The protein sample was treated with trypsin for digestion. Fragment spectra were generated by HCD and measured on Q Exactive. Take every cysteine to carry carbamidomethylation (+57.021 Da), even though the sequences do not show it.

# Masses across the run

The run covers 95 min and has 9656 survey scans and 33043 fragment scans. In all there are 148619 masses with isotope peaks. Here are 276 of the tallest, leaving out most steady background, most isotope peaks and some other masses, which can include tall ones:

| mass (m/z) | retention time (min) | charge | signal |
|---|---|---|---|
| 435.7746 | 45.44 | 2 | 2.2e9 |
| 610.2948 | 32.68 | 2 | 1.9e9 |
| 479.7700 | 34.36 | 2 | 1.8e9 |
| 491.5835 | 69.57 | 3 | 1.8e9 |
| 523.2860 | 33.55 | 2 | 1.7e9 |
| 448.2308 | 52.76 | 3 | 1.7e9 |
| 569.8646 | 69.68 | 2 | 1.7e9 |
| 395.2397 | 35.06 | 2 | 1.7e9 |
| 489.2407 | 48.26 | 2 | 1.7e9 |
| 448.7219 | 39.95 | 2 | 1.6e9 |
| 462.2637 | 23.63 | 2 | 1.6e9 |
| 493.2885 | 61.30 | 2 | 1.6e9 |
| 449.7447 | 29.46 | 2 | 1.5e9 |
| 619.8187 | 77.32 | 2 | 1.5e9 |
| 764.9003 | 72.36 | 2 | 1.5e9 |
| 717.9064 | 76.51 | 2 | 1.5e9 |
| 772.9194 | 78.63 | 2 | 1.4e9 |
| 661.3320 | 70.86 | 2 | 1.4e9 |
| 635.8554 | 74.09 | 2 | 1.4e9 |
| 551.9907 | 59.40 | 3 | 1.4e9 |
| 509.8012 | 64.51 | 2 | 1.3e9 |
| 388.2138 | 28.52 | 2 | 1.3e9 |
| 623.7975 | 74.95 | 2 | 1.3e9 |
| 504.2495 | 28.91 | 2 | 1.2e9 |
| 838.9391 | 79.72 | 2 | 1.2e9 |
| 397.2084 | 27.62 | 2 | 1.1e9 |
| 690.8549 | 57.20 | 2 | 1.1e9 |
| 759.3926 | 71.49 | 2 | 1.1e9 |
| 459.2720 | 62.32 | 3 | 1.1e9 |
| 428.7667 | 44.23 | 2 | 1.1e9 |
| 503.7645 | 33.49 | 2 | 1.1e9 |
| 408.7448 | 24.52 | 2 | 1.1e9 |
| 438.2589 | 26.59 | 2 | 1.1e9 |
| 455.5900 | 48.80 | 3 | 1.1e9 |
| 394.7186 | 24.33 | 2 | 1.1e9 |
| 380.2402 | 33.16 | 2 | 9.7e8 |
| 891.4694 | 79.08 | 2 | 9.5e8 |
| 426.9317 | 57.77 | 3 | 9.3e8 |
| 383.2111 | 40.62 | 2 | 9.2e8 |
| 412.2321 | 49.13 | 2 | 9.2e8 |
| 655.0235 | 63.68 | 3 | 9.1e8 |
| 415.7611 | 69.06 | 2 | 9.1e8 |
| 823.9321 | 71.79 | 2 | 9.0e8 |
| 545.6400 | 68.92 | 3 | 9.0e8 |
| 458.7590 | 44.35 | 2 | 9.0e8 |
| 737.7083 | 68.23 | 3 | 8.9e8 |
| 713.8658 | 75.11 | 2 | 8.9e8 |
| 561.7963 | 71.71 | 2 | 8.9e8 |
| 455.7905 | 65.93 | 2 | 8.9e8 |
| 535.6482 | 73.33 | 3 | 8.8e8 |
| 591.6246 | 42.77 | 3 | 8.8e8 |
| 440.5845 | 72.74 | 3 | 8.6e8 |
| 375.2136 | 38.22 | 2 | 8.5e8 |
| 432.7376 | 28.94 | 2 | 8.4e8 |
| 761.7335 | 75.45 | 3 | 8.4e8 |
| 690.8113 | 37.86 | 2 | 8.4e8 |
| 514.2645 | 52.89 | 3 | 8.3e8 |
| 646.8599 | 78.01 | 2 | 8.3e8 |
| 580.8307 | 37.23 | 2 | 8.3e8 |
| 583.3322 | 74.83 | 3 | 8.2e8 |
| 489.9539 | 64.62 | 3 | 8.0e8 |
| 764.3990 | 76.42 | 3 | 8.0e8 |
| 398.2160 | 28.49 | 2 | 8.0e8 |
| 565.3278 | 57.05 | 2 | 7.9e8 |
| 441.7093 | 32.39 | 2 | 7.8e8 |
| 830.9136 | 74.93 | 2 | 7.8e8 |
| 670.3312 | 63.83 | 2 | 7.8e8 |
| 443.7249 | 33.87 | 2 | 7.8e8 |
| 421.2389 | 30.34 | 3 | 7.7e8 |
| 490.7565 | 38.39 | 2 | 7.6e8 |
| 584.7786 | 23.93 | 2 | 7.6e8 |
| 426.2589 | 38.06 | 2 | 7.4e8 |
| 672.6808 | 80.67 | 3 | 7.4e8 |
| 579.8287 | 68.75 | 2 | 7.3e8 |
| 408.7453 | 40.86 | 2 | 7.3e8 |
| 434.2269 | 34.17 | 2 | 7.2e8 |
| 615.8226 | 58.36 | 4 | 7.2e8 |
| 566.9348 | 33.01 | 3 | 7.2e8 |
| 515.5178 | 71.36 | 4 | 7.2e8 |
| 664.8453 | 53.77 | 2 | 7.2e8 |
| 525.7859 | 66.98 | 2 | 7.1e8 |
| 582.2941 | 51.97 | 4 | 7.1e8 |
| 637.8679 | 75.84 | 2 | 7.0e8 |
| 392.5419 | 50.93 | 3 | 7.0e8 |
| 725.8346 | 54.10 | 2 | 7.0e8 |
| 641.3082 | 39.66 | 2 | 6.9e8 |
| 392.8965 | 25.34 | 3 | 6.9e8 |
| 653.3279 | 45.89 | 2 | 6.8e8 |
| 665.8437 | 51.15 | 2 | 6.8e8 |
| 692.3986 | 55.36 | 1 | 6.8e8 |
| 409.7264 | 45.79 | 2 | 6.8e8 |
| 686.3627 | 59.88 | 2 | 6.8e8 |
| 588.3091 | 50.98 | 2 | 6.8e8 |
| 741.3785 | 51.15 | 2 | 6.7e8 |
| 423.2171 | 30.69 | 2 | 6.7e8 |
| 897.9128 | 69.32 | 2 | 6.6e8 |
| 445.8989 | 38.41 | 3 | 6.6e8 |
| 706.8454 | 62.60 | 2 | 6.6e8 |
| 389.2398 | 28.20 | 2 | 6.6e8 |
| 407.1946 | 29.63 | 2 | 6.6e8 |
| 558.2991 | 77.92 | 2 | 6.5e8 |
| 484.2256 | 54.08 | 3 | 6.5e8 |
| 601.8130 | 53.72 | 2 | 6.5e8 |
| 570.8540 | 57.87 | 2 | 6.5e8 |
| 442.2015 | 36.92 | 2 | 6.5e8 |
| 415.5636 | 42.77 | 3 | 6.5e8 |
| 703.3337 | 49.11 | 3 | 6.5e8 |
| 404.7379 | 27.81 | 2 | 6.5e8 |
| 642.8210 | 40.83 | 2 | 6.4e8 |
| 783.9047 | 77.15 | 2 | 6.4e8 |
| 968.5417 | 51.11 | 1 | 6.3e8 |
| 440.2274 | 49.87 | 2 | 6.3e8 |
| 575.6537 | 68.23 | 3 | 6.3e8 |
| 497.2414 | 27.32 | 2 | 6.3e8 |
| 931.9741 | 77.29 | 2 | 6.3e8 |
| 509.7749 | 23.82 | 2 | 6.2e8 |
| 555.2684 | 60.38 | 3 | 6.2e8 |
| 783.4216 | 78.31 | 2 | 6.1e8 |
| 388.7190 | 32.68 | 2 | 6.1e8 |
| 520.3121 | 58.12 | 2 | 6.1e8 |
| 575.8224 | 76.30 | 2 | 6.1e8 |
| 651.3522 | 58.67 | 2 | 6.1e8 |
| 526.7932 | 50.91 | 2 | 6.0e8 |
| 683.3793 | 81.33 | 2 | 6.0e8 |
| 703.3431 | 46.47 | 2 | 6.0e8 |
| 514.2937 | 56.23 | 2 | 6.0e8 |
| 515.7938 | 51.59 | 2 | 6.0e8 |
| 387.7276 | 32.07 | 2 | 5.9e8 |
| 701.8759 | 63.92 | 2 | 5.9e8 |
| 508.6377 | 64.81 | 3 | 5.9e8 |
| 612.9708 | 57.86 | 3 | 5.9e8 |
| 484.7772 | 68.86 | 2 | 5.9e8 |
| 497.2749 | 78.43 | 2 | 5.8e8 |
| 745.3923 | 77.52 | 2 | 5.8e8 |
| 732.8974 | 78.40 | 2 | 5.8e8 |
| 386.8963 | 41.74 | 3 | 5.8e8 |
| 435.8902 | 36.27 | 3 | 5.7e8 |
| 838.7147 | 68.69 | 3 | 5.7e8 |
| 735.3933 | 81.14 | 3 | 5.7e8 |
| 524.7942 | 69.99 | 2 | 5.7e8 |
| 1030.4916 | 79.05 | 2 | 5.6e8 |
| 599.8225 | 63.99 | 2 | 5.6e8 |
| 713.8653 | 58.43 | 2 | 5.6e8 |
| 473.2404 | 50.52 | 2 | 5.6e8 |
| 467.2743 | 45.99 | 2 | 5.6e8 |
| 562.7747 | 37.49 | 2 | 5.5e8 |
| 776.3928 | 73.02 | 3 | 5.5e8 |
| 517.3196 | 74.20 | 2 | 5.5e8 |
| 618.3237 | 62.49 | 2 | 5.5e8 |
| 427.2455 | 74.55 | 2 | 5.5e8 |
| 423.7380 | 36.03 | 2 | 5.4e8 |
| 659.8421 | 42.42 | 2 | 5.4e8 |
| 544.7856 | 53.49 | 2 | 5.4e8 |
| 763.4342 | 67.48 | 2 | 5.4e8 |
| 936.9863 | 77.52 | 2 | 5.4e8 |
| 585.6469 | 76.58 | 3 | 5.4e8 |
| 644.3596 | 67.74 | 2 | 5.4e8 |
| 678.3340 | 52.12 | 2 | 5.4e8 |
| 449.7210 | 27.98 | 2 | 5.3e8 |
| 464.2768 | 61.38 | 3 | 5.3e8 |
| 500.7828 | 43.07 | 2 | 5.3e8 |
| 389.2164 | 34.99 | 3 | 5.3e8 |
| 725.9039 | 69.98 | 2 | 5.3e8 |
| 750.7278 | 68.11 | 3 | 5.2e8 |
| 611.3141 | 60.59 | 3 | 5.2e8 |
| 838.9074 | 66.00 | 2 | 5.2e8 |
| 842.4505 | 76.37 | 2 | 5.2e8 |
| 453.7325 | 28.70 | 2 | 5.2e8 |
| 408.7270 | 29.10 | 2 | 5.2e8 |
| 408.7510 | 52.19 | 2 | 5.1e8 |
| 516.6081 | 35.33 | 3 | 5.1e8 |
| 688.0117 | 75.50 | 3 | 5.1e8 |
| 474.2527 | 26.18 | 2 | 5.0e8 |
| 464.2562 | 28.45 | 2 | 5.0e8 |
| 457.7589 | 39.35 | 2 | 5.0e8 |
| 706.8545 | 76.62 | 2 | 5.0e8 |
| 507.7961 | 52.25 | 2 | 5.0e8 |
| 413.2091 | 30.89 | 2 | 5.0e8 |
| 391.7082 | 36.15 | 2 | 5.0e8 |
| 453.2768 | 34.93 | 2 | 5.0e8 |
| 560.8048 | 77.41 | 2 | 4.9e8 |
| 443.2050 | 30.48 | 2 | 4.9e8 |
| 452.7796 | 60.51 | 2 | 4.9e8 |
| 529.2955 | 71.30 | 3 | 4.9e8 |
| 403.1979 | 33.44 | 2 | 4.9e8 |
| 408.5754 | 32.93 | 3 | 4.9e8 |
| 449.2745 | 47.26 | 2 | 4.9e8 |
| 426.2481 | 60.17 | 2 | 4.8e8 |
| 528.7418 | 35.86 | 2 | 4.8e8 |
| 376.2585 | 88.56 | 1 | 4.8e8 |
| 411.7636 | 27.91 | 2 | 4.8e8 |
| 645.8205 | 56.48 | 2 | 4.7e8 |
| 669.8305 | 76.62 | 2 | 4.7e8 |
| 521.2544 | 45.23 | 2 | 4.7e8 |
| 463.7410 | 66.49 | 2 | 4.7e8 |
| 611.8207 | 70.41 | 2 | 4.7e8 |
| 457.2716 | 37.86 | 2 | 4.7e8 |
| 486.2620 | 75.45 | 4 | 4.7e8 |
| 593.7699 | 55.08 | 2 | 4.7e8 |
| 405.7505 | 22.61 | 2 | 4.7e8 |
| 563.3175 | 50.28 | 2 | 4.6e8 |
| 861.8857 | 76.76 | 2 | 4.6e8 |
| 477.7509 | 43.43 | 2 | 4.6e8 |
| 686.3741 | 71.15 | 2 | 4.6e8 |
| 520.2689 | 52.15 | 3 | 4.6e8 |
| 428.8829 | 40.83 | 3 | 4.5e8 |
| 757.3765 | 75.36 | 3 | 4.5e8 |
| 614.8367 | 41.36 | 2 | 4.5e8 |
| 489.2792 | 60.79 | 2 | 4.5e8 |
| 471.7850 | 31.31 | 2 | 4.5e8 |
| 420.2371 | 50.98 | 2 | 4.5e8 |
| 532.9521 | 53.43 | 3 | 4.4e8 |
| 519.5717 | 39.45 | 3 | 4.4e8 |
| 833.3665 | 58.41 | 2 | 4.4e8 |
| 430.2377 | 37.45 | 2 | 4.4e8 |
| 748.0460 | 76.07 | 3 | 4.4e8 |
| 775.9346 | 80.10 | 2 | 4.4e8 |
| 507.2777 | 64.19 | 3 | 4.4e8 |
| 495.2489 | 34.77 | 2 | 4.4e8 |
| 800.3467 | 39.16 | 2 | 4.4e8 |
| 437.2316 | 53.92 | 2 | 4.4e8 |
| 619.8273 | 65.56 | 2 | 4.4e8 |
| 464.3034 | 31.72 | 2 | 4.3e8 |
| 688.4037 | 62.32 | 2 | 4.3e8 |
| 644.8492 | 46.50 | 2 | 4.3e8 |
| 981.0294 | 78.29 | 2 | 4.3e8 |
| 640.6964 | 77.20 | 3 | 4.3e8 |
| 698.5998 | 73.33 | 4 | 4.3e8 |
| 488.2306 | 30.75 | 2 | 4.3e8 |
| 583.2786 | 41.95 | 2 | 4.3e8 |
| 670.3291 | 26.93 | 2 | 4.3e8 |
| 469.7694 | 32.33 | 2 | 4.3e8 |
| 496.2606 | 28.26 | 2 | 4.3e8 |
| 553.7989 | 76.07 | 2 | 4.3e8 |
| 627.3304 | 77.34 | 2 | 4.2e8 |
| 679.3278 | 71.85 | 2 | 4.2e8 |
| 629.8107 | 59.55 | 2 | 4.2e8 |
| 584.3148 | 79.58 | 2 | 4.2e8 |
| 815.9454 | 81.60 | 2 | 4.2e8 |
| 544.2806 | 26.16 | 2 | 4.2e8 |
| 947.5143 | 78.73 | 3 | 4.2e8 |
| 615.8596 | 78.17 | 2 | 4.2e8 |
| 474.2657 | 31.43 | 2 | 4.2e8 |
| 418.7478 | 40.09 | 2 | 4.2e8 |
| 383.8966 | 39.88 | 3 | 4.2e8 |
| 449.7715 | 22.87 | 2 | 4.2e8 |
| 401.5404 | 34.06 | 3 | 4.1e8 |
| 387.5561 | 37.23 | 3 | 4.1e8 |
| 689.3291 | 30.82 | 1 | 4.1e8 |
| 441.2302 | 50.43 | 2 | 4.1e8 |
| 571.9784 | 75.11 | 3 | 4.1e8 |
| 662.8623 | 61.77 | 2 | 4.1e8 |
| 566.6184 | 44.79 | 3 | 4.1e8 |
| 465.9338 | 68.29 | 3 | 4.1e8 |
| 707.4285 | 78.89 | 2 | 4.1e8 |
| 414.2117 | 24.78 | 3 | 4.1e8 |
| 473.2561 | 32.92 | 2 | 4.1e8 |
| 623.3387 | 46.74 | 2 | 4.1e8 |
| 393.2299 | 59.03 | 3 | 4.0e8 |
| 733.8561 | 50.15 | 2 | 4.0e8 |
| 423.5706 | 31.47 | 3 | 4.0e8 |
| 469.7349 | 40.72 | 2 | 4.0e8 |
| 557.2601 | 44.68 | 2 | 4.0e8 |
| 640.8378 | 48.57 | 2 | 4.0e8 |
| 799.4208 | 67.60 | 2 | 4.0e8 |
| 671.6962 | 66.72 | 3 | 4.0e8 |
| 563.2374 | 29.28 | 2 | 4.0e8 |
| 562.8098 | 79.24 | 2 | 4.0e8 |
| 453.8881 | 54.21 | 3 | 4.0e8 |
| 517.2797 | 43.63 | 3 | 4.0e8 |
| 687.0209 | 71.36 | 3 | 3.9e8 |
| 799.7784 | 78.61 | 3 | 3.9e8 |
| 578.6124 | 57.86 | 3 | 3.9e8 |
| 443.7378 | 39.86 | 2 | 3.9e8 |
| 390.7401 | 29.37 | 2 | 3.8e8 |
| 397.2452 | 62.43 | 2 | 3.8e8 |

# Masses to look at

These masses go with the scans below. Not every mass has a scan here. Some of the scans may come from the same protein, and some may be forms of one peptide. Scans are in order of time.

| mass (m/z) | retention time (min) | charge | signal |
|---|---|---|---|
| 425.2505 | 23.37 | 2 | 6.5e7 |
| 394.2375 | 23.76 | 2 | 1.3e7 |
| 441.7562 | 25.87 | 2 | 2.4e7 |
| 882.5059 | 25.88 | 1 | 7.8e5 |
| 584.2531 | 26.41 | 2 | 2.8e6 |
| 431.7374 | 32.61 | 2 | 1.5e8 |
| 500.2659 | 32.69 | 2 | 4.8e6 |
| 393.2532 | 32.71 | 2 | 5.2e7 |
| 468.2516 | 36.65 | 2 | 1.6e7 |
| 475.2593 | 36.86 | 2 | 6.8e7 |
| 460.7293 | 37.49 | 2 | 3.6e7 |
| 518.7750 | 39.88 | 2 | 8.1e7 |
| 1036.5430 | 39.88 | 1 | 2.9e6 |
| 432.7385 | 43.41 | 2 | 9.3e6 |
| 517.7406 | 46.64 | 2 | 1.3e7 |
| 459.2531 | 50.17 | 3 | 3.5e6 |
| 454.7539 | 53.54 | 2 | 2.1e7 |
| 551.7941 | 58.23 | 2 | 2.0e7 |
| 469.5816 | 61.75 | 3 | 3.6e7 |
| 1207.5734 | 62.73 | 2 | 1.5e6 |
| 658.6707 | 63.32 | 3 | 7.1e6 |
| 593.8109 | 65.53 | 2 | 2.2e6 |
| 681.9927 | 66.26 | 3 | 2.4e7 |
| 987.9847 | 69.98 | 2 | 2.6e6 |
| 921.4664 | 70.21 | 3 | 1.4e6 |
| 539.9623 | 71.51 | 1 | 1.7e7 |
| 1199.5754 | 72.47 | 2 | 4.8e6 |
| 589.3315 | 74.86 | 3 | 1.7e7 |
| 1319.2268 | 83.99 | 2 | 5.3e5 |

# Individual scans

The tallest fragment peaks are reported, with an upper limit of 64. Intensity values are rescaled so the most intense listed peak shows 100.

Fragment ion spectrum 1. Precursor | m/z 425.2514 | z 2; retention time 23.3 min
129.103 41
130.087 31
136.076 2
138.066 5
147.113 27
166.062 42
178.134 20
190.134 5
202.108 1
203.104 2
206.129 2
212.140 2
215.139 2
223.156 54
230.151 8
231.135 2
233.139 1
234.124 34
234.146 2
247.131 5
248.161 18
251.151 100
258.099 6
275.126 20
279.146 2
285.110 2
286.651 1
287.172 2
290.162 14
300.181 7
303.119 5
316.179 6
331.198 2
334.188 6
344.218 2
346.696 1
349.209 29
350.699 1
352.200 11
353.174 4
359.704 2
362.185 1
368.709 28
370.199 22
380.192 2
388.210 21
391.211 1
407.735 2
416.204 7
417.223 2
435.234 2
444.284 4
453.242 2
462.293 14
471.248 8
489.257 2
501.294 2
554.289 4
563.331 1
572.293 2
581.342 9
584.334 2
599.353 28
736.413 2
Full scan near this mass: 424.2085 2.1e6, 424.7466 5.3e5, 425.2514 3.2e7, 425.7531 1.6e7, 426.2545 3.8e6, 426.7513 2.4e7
Peak annotations: y(1)-H2O = 129.10, y(1)-NH3 = 130.09, y(1) = 147.11, int(TT) = 203.10, int(LT) = 215.14, a(2) = 223.16, y(2)-H2O = 230.15, y(2)-NH3 = 231.14, b(2)-H2O = 233.14, y(2) = 248.16, b(2) = 251.15, y(5)++ = 300.18, y(3)-H2O = 331.20, y(3) = 349.21, b(6)++ = 352.20, b(3)-H2O = 370.20, b(3) = 388.21, y(4)-H2O = 444.28, y(4) = 462.29, b(4) = 501.29, y(5)-H2O = 581.34, b(5)-H2O = 584.33, y(5) = 599.35
Top hit: HLHLTTK
Estimated confidence: likely
Lower-ranked matches: none

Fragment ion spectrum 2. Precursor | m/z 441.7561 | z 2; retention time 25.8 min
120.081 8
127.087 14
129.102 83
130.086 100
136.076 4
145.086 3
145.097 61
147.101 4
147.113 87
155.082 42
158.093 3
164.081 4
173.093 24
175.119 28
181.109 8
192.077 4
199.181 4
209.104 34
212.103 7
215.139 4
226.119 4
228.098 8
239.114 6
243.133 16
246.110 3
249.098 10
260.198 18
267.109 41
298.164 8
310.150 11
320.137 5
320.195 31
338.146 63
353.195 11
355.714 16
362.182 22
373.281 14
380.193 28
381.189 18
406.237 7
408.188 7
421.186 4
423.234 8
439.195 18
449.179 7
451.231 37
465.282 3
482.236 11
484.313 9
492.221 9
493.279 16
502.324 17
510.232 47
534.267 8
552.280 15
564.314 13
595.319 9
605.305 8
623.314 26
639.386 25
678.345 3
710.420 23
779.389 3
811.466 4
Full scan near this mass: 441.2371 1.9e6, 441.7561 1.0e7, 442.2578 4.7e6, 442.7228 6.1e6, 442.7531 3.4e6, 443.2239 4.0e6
Peak annotations: y(1)-H2O = 129.10, y(1)-NH3 = 130.09, a(2) = 145.10, y(1) = 147.11, b(2)-H2O = 155.08, b(2) = 173.09, int(AH-CO) = 181.11, int(AH) = 209.10, int(EL-CO) = 215.14, b(3)-H2O = 226.12, int(HE-CO) = 239.11, int(EL) = 243.13, int(HE-H2O) = 249.10, y(2) = 260.20, int(HE) = 267.11, int(TAH) = 310.15, int(AHE-H2O) = 320.14, y(5)++ = 320.20, int(AHE) = 338.15, a(4) = 353.20, y(6)++ = 355.71, int(HEL-H2O) = 362.18, y(3) = 373.28, int(HEL) = 380.19, b(4) = 381.19, y(7)++ = 406.24, int(TAHE) = 439.20, int(AHEL) = 451.23, a(5) = 482.24, y(4)-H2O = 484.31, b(5)-H2O = 492.22, int(HELI) = 493.28, y(4) = 502.32, b(5) = 510.23, a(6) = 595.32, b(6)-H2O = 605.31, b(6) = 623.31, y(5) = 639.39, y(6) = 710.42, y(7) = 811.47
Top hit: ATAHELIK
Estimated confidence: near certain
Lower-ranked matches: none

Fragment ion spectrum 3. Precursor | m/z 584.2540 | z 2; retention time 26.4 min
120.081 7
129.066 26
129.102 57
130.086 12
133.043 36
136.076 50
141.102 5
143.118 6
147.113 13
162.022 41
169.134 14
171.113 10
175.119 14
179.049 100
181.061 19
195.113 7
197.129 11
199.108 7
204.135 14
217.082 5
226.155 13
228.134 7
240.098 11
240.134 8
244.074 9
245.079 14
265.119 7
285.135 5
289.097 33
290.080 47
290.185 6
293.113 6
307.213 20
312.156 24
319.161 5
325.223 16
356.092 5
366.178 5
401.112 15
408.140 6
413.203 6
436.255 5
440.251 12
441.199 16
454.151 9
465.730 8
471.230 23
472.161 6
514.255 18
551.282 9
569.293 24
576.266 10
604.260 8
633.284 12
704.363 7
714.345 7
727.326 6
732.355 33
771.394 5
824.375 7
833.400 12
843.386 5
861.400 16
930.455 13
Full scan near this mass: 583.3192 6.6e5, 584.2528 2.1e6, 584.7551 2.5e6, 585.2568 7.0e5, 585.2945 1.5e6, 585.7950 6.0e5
Peak annotations: imm. C(cam) = 133.04, imm. Y = 136.08, y(1) = 179.05, b(2) = 226.16, y(2)-H2O = 289.10, y(2)-NH3 = 290.08, b(3)-H2O = 307.21, int(PVD) = 312.16, b(3) = 325.22, int(DEY) = 408.14, b(4) = 440.25, int(PVDE) = 441.20, b(5)-H2O = 551.28, b(5) = 569.29, int(PVDEY) = 604.26, a(6) = 704.36, b(6)-H2O = 714.35, b(6) = 732.36, a(7) = 833.40, b(7)-H2O = 843.39, b(7) = 861.40
Top hit: KPVDEYEQC
Estimated confidence: near certain
Lower-ranked matches: none

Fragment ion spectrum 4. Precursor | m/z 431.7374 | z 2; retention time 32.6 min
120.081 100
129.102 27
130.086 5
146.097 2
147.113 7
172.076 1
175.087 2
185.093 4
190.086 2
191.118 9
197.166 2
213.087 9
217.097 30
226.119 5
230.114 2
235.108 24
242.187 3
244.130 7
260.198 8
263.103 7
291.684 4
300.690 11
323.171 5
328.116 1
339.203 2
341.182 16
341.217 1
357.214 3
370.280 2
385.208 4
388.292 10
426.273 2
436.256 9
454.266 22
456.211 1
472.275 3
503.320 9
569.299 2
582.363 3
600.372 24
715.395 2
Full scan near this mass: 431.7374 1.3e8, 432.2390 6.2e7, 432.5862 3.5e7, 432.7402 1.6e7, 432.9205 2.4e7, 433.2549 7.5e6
Peak annotations: imm. F = 120.08, y(1)-H2O = 129.10, y(1)-NH3 = 130.09, y(1) = 147.11, int(DP-CO) = 185.09, int(DP) = 213.09, a(2) = 235.11, y(2)-H2O = 242.19, int(DK) = 244.13, y(2) = 260.20, b(2) = 263.10, y(5)-H2O++ = 291.68, y(5)++ = 300.69, int(DPD) = 328.12, int(PDK) = 341.18, int(DKL) = 357.21, y(3)-H2O = 370.28, y(3) = 388.29, int(PDKL) = 454.27, int(DPDK) = 456.21, y(4) = 503.32, y(5)-H2O = 582.36, y(5) = 600.37, y(6) = 715.40
Top hit: FDPDKLK
Estimated confidence: near certain
Lower-ranked matches: none

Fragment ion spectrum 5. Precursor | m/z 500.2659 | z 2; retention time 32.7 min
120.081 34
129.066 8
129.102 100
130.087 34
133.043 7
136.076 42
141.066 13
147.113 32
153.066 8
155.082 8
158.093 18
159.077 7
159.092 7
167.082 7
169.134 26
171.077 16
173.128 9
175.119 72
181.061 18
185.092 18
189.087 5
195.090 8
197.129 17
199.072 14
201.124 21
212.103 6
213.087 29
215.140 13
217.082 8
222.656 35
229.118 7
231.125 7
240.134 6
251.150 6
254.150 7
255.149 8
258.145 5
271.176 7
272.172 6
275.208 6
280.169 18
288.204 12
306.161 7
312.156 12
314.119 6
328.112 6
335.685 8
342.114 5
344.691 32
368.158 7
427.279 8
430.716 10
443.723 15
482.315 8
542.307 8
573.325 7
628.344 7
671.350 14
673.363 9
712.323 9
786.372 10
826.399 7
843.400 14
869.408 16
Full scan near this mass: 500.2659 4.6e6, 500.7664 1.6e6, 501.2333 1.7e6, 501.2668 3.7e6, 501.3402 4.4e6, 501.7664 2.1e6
Peak annotations: y(1)-NH3 = 158.09, imm. W = 159.09, y(1) = 175.12, a(2) = 215.14, y(2)-NH3 = 255.15, y(2) = 272.17, b(4) = 542.31, b(5) = 671.35
Top hit: ELWLEGPR
Estimated confidence: long shot
Lower-ranked matches: none

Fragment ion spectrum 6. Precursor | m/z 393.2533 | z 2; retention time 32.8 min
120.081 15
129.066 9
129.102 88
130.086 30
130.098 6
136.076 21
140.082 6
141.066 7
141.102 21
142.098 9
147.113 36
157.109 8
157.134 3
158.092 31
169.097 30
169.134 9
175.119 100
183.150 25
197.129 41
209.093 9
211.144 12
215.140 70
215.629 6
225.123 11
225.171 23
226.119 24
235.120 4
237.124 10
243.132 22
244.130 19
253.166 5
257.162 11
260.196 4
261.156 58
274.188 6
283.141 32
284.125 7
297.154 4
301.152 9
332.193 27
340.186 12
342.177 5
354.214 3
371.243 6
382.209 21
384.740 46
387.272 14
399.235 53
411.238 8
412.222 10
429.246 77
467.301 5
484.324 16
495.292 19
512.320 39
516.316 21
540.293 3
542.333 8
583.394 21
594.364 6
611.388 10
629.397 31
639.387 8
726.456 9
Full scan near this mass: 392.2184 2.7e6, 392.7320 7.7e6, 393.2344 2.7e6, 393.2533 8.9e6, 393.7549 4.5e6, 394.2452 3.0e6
Peak annotations: a(2) = 129.10, y(1)-H2O = 157.11, y(1)-NH3 = 158.09, y(1) = 175.12, y(2)-NH3 = 257.16, y(2) = 274.19, a(4) = 371.24, b(4)-NH3 = 382.21, prec-NH3++ = 384.74, y(3) = 387.27, b(4) = 399.24, a(5) = 484.32, b(5)-NH3 = 495.29, b(5) = 512.32, a(6) = 583.39, b(6)-NH3 = 594.36, b(6) = 611.39
Top hit: VGNKLVR
Estimated confidence: very likely
Lower-ranked matches: none

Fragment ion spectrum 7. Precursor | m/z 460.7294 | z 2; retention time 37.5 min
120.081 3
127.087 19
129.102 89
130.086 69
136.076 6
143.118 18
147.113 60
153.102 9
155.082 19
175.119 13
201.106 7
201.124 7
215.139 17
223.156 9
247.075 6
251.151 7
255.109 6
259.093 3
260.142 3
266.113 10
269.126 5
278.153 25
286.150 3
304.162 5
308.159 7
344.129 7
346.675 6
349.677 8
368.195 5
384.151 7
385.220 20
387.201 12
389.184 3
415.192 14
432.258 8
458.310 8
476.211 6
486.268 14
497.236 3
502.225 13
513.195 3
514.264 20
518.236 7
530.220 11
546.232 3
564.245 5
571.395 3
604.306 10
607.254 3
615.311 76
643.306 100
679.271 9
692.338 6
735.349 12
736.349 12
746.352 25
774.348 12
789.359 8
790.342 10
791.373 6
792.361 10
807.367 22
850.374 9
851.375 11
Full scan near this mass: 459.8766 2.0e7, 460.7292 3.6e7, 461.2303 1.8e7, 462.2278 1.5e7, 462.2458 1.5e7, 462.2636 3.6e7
Peak annotations: y(1)-H2O = 129.10, y(1)-NH3 = 130.09, y(1) = 147.11, b(2)-NH3 = 255.11, y(2)-H2O = 260.14, y(2) = 278.15, b(3)-NH3 = 368.20, b(3) = 385.22, y(3)-H2O = 389.18, a(4) = 486.27, b(4)-NH3 = 497.24, b(4) = 514.26, a(5) = 615.31, b(5) = 643.31, a(6) = 746.35, b(6) = 774.35
Top hit: RDLEEMK
Estimated confidence: near certain
Lower-ranked matches: none
Apparently also in the isolation window: IEGPMDMGDREK [z=3] - y(3) = 432.26, y(5) = 604.31, y(6) = 735.35, y(7) = 850.37

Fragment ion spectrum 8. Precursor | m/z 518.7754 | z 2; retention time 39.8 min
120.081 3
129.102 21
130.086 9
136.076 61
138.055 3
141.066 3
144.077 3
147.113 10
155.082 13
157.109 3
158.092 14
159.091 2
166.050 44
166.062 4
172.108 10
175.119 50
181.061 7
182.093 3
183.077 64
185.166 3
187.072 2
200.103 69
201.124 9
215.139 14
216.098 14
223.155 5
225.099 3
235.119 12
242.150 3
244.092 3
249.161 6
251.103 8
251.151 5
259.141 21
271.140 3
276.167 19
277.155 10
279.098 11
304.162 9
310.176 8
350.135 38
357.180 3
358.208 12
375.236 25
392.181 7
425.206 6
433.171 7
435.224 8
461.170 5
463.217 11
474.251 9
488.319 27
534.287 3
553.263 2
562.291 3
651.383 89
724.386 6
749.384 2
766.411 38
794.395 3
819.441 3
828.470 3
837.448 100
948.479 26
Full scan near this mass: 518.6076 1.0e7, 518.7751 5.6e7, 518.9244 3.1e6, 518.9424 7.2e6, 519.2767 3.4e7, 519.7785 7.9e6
Peak annotations: imm. Y = 136.08, y(1)-H2O = 157.11, y(1)-NH3 = 158.09, a(2) = 172.11, y(1) = 175.12, b(2)-H2O = 182.09, b(2)-NH3 = 183.08, int(AD) = 187.07, b(2) = 200.10, int(VT) = 201.12, int(YL-CO) = 249.16, int(DY-CO) = 251.10, y(2)-NH3 = 259.14, b(3) = 271.14, y(2) = 276.17, int(YL) = 277.16, int(DY) = 279.10, int(ADY) = 350.14, y(3)-NH3 = 358.21, y(3) = 375.24, int(DYL) = 392.18, int(ADYL) = 463.22, y(8)-H2O++ = 474.25, y(4) = 488.32, y(5) = 651.38, y(6)-NH3 = 749.38, y(6) = 766.41, y(7)-H2O = 819.44, y(7) = 837.45, y(8)-NH3 = 948.48
Top hit: AQADYLVTR
Estimated confidence: near certain
Lower-ranked matches: none

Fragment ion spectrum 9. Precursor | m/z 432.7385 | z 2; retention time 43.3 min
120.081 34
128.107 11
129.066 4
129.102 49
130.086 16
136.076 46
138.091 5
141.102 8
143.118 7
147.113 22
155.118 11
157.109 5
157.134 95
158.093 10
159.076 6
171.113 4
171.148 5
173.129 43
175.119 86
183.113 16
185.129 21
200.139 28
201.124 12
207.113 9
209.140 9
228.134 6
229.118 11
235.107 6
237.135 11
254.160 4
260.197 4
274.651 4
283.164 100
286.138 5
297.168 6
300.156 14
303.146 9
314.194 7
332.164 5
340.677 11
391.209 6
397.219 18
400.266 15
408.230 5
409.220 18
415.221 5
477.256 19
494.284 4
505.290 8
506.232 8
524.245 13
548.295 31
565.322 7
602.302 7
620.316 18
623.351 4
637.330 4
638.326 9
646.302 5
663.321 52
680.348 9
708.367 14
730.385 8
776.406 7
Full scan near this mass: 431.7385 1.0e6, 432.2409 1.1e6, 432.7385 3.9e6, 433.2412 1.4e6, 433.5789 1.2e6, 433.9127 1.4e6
Peak annotations: nothing assigned
Top hit: unassigned

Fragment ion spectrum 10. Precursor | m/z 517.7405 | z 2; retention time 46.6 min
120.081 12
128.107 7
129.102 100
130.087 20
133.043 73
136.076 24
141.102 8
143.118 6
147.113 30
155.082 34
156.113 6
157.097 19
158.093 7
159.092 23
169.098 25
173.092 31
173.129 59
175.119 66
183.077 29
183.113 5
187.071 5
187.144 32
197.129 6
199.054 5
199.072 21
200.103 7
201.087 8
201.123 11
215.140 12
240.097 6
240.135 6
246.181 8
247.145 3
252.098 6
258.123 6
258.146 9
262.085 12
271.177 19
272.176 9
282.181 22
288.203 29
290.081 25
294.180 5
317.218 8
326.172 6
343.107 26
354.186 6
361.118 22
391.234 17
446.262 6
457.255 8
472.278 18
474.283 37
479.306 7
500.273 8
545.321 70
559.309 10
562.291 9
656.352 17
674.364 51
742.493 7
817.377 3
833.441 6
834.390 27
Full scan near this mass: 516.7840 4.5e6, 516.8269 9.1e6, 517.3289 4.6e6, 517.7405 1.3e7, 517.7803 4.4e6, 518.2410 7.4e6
Peak annotations: imm. C(cam) = 133.04, y(1)-NH3 = 158.09, imm. W = 159.09, a(2) = 173.09, y(1) = 175.12, b(2)-H2O = 183.08, b(2) = 201.09, y(2)-NH3 = 271.18, y(2) = 288.20, b(3)-H2O = 343.11, b(3) = 361.12, y(3)-NH3 = 457.26, y(3) = 474.28, y(4) = 545.32, y(5)-H2O = 656.35, y(5) = 674.36, y(6) = 834.39
Top hit: EACEAWLR
Estimated confidence: near certain
Lower-ranked matches: none

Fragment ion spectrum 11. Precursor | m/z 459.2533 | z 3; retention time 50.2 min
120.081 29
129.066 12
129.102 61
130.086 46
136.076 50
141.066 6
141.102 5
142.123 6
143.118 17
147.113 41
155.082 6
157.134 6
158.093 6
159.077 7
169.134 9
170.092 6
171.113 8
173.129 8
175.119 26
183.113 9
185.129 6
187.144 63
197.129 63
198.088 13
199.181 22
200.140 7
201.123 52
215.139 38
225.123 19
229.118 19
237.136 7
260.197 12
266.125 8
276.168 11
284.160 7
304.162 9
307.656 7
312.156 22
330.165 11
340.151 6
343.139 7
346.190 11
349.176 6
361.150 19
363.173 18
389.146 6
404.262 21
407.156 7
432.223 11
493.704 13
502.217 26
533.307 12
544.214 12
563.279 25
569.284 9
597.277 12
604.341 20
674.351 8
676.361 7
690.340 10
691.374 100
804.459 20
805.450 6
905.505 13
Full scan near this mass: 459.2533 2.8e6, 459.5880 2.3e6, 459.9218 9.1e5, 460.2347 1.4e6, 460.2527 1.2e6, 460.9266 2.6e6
Peak annotations: y(1)-H2O = 129.10, y(1)-NH3 = 130.09, y(1) = 147.11, a(2) = 215.14, b(2)-H2O = 225.12, a(3) = 330.17, b(3)-H2O = 340.15, y(6)++ = 346.19, y(3) = 404.26, y(4) = 533.31, y(5) = 604.34, y(6)-NH3 = 674.35, y(6) = 691.37, y(7) = 804.46, y(8) = 905.51
Top hit: ELDLTISAETRK
Estimated confidence: near certain
Lower-ranked matches: none

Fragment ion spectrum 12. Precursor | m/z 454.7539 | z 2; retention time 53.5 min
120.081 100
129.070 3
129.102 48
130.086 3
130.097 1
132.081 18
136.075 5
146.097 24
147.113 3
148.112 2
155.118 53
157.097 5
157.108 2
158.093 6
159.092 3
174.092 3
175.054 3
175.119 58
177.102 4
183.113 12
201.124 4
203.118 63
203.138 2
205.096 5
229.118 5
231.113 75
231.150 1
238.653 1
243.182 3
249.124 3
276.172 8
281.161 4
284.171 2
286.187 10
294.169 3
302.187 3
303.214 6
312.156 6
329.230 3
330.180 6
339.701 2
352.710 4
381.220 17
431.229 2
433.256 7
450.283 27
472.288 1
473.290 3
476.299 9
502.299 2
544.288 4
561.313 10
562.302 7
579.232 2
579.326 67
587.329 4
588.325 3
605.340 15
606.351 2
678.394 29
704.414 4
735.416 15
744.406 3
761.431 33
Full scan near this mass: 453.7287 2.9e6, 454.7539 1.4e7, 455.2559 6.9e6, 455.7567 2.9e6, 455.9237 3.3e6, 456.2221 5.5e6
Peak annotations: nothing assigned
Top hit: not identified

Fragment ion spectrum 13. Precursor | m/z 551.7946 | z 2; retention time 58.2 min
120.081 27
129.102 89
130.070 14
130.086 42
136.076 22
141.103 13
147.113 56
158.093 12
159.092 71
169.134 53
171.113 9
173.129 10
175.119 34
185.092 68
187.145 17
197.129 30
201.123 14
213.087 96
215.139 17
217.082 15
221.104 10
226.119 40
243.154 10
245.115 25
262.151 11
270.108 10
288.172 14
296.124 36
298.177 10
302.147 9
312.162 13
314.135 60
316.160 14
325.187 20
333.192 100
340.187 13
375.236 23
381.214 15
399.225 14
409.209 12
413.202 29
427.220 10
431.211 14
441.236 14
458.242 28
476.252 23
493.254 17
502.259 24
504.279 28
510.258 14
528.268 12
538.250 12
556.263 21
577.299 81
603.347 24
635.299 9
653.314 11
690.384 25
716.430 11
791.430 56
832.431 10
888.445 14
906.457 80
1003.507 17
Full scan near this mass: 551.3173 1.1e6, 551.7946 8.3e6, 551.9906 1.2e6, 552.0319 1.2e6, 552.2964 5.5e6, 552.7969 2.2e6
Peak annotations: y(1)-H2O = 129.10, y(1)-NH3 = 130.09, y(1) = 147.11, imm. W = 159.09, a(2) = 169.13, int(PD-CO) = 185.09, int(TI-CO) = 187.15, b(2) = 197.13, int(PD) = 213.09, int(TI) = 215.14, int(DT) = 217.08, int(TE[Methyl]) = 245.12, int(PDT-H2O) = 296.12, int(PDT) = 314.14, y(2) = 333.19, b(4) = 413.20, int(PDTI) = 427.22, int(DTIT) = 431.21, y(3)-H2O = 458.24, y(3) = 476.25, y(8)-H2O++ = 493.25, y(8)++ = 502.26, int(PDTIT) = 528.27, y(4) = 577.30, y(5) = 690.38, y(6) = 791.43, y(7)-H2O = 888.45, y(7) = 906.46, y(8) = 1003.51
Top hit: VPDTITE[Methyl]WK
Estimated confidence: very likely
Lower-ranked matches: none

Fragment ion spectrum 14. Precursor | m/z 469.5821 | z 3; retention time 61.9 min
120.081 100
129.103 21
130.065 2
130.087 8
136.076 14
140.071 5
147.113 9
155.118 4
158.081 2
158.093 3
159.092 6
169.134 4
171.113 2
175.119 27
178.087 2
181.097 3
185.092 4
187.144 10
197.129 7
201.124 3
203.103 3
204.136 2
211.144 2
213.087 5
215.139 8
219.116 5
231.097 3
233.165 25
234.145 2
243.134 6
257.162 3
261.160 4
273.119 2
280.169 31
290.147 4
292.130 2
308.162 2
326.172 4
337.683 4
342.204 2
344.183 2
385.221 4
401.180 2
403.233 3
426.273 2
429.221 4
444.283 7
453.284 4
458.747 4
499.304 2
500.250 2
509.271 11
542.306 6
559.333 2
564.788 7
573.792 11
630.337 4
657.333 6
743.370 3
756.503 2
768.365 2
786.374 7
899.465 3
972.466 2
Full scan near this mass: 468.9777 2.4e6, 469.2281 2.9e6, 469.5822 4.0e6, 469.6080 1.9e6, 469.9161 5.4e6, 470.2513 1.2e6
Peak annotations: imm. F = 120.08, y(1)-NH3 = 158.09, y(1) = 175.12, int(TL-CO) = 187.14, int(TL-H2O) = 197.13, int(ET-CO) = 203.10, int(ET-H2O) = 213.09, int(TL) = 215.14, int(ET) = 231.10, a(2) = 233.17, int(LE) = 243.13, b(2) = 261.16, y(2)-NH3 = 273.12, y(4)++ = 280.17, y(2) = 290.15, int(LET-H2O) = 326.17, y(5)++ = 337.68, int(LET) = 344.18, int(DIR) = 385.22, y(3)-NH3 = 429.22, y(7)++ = 458.75, int(DIRD) = 500.25, y(8)++ = 509.27, y(4)-NH3 = 542.31, y(4) = 559.33, y(9)-H2O++ = 564.79, y(9)++ = 573.79, y(10)++ = 630.34, y(5)-NH3 = 657.33, y(6)-NH3 = 786.37, y(7)-NH3 = 899.47
Top hit: FLETLEDIRDR
Estimated confidence: near certain
Lower-ranked matches: none

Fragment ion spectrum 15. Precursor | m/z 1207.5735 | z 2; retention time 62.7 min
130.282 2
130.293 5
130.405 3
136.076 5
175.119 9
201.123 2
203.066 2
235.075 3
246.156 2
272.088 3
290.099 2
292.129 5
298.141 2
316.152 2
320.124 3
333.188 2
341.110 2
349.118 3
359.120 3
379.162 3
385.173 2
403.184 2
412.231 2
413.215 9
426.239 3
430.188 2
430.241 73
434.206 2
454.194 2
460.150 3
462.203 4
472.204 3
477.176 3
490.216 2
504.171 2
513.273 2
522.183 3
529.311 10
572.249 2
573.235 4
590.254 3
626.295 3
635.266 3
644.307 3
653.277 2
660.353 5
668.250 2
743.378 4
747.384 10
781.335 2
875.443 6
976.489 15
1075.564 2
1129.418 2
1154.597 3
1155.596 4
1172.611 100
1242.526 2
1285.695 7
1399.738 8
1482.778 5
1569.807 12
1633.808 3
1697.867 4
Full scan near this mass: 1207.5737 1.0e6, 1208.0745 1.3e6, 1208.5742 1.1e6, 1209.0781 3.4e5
Peak annotations: imm. Y = 136.08, y(1) = 175.12, b(2) = 201.12, int(SD) = 203.07, int(SM[Oxidation]) = 235.08, y(2) = 246.16, int(SDS-H2O) = 272.09, int(SDS) = 290.10, int(YQ) = 292.13, b(3)-H2O = 298.14, b(3) = 316.15, y(3) = 333.19, int(SM[Oxidation]N) = 349.12, int(SYQ) = 379.16, b(4)-H2O = 385.17, b(4) = 403.18, y(4)-H2O = 412.23, y(4)-NH3 = 413.22, y(4) = 430.24, int(SM[Oxidation]NI) = 462.20, b(5)-H2O = 472.20, int(QSM[Oxidation]N) = 477.18, b(5) = 490.22, y(5) = 529.31, b(6)-H2O = 635.27, int(PVTQSM) = 644.31, b(6) = 653.28, y(6) = 660.35, y(7) = 747.38, b(7) = 781.34, y(8) = 875.44, y(9) = 976.49, y(10) = 1075.56, y(11)-H2O = 1154.60, y(11)-H2O 13C = 1155.60, y(11) = 1172.61, b(11) = 1242.53, y(12) = 1285.70, y(13) = 1399.74, y(14)-CH4SO = 1482.78, y(15)-CH4SO = 1569.81, y(15) = 1633.81, y(16)-CH4SO = 1697.87
Top hit: LSDSSYQSM[Oxidation]NIPVTQSMVPSAR
Estimated confidence: near certain
Lower-ranked matches: none

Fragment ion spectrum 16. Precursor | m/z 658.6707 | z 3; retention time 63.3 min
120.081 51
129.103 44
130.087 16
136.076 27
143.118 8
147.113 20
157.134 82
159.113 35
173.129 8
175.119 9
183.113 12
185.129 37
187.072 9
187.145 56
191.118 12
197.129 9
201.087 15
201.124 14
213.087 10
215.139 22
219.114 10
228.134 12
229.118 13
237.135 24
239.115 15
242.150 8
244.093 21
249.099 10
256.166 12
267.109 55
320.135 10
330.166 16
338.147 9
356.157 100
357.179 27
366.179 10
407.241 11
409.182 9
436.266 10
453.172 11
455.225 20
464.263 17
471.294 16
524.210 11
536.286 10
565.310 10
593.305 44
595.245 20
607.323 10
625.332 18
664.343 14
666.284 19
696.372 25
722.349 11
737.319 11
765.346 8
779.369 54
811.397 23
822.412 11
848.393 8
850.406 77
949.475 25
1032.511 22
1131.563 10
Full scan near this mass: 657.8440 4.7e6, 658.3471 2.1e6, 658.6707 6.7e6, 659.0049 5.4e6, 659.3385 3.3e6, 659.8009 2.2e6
Peak annotations: a(2) = 157.13, int(VT-CO) = 173.13, int(VT-H2O) = 183.11, b(2) = 185.13, int(AD) = 187.07, int(TL-CO) = 187.15, int(TL-H2O) = 197.13, y(2)-H2O = 201.09, int(VT) = 201.12, int(TL) = 215.14, y(4)-H2O++ = 219.11, int(LD) = 229.12, int(VH) = 237.14, int(HE-CO) = 239.12, int(AGL) = 242.15, int(DAG) = 244.09, int(HE-H2O) = 249.10, b(3) = 256.17, int(HE) = 267.11, int(TLD) = 330.17, y(3)-H2O = 338.15, y(3) = 356.16, int(ADAV) = 357.18, int(VHE) = 366.18, int(GLVH) = 407.24, int(AAHE) = 409.18, a(5) = 436.27, int(HEAD) = 453.17, y(4) = 455.23, b(5) = 464.26, a(6) = 565.31, b(6) = 593.31, y(6)-H2O = 607.32, y(6) = 625.33, b(7) = 664.34, y(7) = 696.37, b(8) = 779.37, y(8) = 811.40, a(9) = 822.41, b(9) = 850.41, b(10) = 949.48, b(11)-H2O = 1032.51
Top hit: AIAAHEADAVTLDAGLVHEA
Estimated confidence: near certain
Lower-ranked matches: none

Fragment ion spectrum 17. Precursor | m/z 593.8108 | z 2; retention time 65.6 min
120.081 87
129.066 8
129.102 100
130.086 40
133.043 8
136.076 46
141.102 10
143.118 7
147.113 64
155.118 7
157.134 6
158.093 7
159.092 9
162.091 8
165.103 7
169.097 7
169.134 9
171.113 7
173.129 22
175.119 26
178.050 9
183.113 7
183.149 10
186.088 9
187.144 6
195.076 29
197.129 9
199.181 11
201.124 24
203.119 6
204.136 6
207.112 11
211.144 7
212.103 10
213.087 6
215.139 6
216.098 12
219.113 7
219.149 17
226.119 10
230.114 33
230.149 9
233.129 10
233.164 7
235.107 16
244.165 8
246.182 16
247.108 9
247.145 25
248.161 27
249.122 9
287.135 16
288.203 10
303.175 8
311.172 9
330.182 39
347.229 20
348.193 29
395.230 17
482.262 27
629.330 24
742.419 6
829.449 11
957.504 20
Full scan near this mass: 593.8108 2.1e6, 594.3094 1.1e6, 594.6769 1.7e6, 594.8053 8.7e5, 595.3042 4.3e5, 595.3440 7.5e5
Peak annotations: imm. F = 120.08, y(1)-H2O = 129.10, y(1)-NH3 = 130.09, y(1) = 147.11, b(2)-H2O = 212.10, b(2)-NH3 = 213.09, int(GAS) = 216.10, b(2) = 230.11, y(2)-H2O = 230.15, y(2) = 248.16, b(3) = 287.14, int(SLF-H2O) = 330.18, int(SLF) = 348.19, y(3) = 395.23, y(4) = 482.26, y(5) = 629.33, y(6) = 742.42, y(7) = 829.45, y(9) = 957.50
Top hit: TQGASLFSFTK
Estimated confidence: near certain
Lower-ranked matches: none

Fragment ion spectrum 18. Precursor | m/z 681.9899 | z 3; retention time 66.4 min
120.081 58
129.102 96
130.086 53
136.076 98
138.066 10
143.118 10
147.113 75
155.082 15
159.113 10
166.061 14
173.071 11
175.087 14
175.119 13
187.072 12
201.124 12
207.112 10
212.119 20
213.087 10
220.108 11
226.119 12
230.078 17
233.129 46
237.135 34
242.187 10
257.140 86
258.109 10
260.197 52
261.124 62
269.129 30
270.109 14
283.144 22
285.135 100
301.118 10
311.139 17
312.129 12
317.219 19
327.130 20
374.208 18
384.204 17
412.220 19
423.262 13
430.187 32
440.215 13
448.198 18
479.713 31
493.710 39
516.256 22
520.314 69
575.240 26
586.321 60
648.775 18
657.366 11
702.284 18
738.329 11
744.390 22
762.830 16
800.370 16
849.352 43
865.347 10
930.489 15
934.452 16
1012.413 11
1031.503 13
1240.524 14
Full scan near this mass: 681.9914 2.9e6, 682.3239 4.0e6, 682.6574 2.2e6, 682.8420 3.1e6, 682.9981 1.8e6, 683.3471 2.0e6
Peak annotations: imm. F = 120.08, y(1)-H2O = 129.10, y(1)-NH3 = 130.09, imm. Y = 136.08, y(1) = 147.11, int(DP) = 213.09, int(ND) = 230.08, int(PY-CO) = 233.13, y(2)-H2O = 242.19, a(2) = 257.14, y(2) = 260.20, int(PY) = 261.12, int(FY-CO) = 283.14, b(2) = 285.14, int(FY) = 311.14, int(PYL) = 374.21, y(3) = 423.26, b(3)-H2O = 430.19, b(3) = 448.20, b(8)++ = 493.71, y(4) = 520.31, b(9)++ = 575.24, b(10)++ = 648.78, b(12)++ = 762.83, b(7) = 849.35
Top hit: HFYATNDHYFIDPYLK
Estimated confidence: near certain
Lower-ranked matches: none

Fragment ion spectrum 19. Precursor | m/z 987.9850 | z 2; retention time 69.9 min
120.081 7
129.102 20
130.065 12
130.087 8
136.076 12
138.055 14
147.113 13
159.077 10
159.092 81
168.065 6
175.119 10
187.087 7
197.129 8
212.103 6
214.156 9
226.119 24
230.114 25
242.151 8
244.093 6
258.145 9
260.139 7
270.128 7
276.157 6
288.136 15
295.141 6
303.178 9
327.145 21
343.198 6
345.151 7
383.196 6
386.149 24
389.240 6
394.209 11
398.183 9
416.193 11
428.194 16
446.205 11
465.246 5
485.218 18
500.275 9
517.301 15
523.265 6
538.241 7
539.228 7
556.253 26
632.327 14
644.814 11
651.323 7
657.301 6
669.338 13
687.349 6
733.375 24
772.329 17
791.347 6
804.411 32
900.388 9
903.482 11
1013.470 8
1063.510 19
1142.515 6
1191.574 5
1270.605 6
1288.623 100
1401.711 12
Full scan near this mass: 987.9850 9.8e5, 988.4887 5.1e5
Peak annotations: y(1)-H2O = 129.10, y(1)-NH3 = 130.09, y(1) = 147.11, b(2) = 159.08, imm. W = 159.09, int(TQ-H2O) = 212.10, int(QL-CO) = 214.16, int(PQ) = 226.12, int(TQ) = 230.11, int(QL) = 242.15, int(DQ) = 244.09, y(2)-H2O = 258.15, int(TW-CO) = 260.14, y(2) = 276.16, int(TW) = 288.14, b(3)-H2O = 327.15, int(TQL) = 343.20, int(PQC) = 386.15, y(3) = 389.24, int(WTQ-H2O) = 398.18, int(WTQ) = 416.19, b(4)-H2O = 428.19, b(4) = 446.21, int(PQCV) = 485.22, y(4)-NH3 = 500.28, y(4) = 517.30, b(5)-H2O = 556.25, y(5) = 632.33, y(11)++ = 644.81, int(PQCVAT) = 657.30, b(6)-H2O = 669.34, b(6) = 687.35, y(6) = 733.38, y(7) = 804.41, y(8) = 903.48, y(9) = 1063.51, y(10) = 1191.57, y(11)-H2O = 1270.61, y(11) = 1288.62, y(12) = 1401.71
Top hit: GTWTQLPQCVATDQLEK
Estimated confidence: near certain
Lower-ranked matches: none

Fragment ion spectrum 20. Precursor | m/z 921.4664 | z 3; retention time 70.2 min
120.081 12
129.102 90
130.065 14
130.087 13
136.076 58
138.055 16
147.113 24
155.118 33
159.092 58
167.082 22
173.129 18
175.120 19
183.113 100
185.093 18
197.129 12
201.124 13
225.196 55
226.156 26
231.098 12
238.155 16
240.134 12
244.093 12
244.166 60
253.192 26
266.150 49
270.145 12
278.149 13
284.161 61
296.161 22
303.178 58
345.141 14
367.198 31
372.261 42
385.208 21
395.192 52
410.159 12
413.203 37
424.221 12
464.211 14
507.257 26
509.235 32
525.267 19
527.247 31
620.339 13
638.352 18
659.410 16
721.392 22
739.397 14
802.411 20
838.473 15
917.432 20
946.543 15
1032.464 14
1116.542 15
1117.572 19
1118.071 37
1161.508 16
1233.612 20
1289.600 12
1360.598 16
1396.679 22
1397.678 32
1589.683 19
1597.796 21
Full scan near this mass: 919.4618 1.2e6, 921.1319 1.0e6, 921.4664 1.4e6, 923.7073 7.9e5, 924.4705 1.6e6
Peak annotations: y(1)-H2O = 129.10, y(1)-NH3 = 130.09, y(1) = 147.11, y(2)-H2O = 226.16, b(3) = 240.13, y(2) = 244.17
Top hit: APAEQSPEAGEKPPAAPGHAPHSSKSPK at M+2
Estimated confidence: long shot
Lower-ranked matches: none

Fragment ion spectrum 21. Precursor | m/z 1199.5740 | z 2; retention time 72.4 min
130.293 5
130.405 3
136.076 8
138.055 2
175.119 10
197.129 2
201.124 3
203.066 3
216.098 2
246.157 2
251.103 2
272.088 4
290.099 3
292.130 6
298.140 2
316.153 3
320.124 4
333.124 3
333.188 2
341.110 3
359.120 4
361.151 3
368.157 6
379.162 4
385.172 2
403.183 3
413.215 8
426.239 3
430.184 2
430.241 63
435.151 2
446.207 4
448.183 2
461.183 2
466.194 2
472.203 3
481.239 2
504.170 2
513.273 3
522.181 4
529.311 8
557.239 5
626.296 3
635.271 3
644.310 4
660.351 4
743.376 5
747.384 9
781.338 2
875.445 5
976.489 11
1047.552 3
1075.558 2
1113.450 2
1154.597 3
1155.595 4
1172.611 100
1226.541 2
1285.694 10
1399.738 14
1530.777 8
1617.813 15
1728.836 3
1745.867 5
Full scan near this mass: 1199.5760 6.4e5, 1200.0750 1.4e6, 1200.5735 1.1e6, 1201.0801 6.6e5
Relative to scan 15, this peptide measures about 16.00 Da lighter. Shared peaks include that scan's y(6), y(7), y(8), y(9), y(10), y(11), y(12) and y(13). Moved by the same mass: that scan's b(11) to 1226.54, y(15) to 1617.81.
Peak annotations: imm. Y = 136.08, y(1) = 175.12, int(PV) = 197.13, b(2) = 201.12, int(SD) = 203.07, int(QS) = 216.10, y(2) = 246.16, int(SY) = 251.10, int(SDS-H2O) = 272.09, int(SDS) = 290.10, int(YQ) = 292.13, b(3)-H2O = 298.14, b(3) = 316.15, int(SMN) = 333.12, y(3) = 333.19, int(SYQ-H2O) = 361.15, int(SYQ) = 379.16, b(4)-H2O = 385.17, b(4) = 403.18, y(4)-NH3 = 413.22, int(PVTQ) = 426.24, y(4) = 430.24, int(SMNI) = 446.21, int(TQSM) = 448.18, int(QSMN) = 461.18, int(SSYQ) = 466.19, b(5)-H2O = 472.20, y(5) = 529.31, b(6)-H2O = 635.27, int(PVTQSM) = 644.31, y(6) = 660.35, y(7) = 747.38, b(7) = 781.34, y(8) = 875.45, y(9) = 976.49, y(10) = 1075.56, b(10) = 1113.45, y(11)-H2O = 1154.60, y(11)-NH3 = 1155.60, y(11) = 1172.61, b(11) = 1226.54, y(12) = 1285.69, y(13) = 1399.74, y(14) = 1530.78, y(15) = 1617.81, y(16)-NH3 = 1728.84, y(16) = 1745.87
Top hit: LSDSSYQSMNIPVTQSMVPSAR
Estimated confidence: near certain
Lower-ranked matches: none

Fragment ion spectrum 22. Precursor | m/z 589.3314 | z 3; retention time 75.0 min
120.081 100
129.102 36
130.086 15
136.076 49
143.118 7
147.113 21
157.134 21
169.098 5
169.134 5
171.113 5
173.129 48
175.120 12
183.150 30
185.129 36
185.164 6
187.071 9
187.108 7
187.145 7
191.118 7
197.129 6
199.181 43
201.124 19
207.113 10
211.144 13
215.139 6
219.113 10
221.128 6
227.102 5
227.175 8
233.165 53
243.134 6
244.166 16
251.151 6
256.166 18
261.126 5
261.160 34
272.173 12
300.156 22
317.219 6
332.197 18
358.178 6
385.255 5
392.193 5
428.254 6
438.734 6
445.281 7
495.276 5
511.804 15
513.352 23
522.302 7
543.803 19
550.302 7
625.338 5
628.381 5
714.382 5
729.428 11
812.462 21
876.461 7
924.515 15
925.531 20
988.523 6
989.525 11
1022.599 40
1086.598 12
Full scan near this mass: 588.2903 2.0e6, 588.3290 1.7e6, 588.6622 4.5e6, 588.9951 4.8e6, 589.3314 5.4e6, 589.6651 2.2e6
Peak annotations: imm. F = 120.08, imm. Y = 136.08, y(1) = 175.12, a(2) = 233.17, int(ALA) = 256.17, b(2) = 261.16, y(2) = 272.17, b(3) = 332.20, int(PIM[Oxidation]) = 358.18, y(3) = 385.26, y(7)++ = 438.73, b(4) = 445.28, y(8)++ = 495.28, y(9)-CH4SO++ = 511.80, y(4) = 513.35, y(9)++ = 543.80, y(10)++ = 625.34, y(5) = 628.38, y(6) = 729.43, y(7)-CH4SO = 812.46, y(7) = 876.46, y(9)-CH4SO = 1022.60, y(9) = 1086.60
Top hit: IFALAYPIM[Oxidation]TDKLPR at M+1
Estimated confidence: near certain
Lower-ranked matches: none

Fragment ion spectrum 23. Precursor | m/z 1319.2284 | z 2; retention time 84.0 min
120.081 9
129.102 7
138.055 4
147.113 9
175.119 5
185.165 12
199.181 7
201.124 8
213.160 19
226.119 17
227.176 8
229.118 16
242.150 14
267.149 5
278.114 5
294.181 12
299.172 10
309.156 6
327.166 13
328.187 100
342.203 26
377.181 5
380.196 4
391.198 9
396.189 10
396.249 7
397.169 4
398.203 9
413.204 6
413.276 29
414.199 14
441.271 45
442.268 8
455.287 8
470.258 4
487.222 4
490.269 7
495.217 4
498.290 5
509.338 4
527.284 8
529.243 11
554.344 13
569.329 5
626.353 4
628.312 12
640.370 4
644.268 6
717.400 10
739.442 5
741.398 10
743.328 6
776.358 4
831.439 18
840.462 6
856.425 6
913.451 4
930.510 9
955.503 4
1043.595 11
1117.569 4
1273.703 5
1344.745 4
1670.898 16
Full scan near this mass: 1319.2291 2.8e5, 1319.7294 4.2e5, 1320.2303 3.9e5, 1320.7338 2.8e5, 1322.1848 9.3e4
Peak annotations: imm. F = 120.08, y(1)-H2O = 129.10, y(1) = 147.11, a(2) = 185.17, int(LI-CO) = 199.18, int(DL-CO) = 201.12, b(2) = 213.16, int(PQ) = 226.12, int(LI) = 227.18, int(DL) = 229.12, int(IQ) = 242.15, int(NY) = 278.11, y(2) = 294.18, int(IQG) = 299.17, int(PQT-H2O) = 309.16, int(PQT) = 327.17, b(3) = 328.19, int(DLI) = 342.20, int(VNY) = 377.18, int(NYI) = 391.20, int(PQTA) = 398.20, a(4) = 413.28, int(QGLD) = 414.20, b(4) = 441.27, int(LVNY) = 490.27, int(PQTAM) = 529.24, int(PQTAMV) = 628.31, y(5) = 717.40, b(7) = 739.44, y(6) = 831.44, y(7) = 930.51, y(8) = 1043.60, y(10) = 1273.70, y(11) = 1344.75, y(14) = 1670.90
Top hit: IVDLIQGLDPQTAMVLVNYIFFK
Estimated confidence: near certain
Lower-ranked matches: none

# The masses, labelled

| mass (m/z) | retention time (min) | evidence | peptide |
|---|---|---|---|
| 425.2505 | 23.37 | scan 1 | HLHLTTK (uncertain) |
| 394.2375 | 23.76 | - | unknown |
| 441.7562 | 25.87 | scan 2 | ATAHELIK |
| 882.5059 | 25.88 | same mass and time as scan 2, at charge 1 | ATAHELIK |
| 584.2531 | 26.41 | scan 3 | KPVDEYEQC |
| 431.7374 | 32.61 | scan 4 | FDPDKLK |
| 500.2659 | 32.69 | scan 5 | ELWLEGPR (only a guess) |
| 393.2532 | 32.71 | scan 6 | VGNKLVR |
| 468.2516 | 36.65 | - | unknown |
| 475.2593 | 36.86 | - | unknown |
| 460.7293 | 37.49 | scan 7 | RDLEEMK |
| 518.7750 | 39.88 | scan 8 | AQADYLVTR |
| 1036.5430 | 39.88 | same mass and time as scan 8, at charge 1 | AQADYLVTR |
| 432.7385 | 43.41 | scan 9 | unknown |
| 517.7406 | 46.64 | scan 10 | EACEAWLR |
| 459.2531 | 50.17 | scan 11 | ELDLTISAETRK |
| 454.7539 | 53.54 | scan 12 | unknown |
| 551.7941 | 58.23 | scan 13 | VPDTITE[Methyl]WK |
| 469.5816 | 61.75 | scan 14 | FLETLEDIRDR |
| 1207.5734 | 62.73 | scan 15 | LSDSSYQSM[Oxidation]NIPVTQSMVPSAR |
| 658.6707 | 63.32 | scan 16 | AIAAHEADAVTLDAGLVHEA |
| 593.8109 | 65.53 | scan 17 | TQGASLFSFTK |
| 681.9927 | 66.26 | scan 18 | HFYATNDHYFIDPYLK |
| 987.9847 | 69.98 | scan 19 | GTWTQLPQCVATDQLEK |
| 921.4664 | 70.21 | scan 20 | APAEQSPEAGEKPPAAPGHAPHSSKSPK at M+2 (only a guess) |
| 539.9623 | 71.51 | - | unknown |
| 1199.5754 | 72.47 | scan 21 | LSDSSYQSMNIPVTQSMVPSAR |
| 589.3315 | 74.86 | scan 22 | IFALAYPIM[Oxidation]TDKLPR at M+1 |
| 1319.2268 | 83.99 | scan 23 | IVDLIQGLDPQTAMVLVNYIFFK |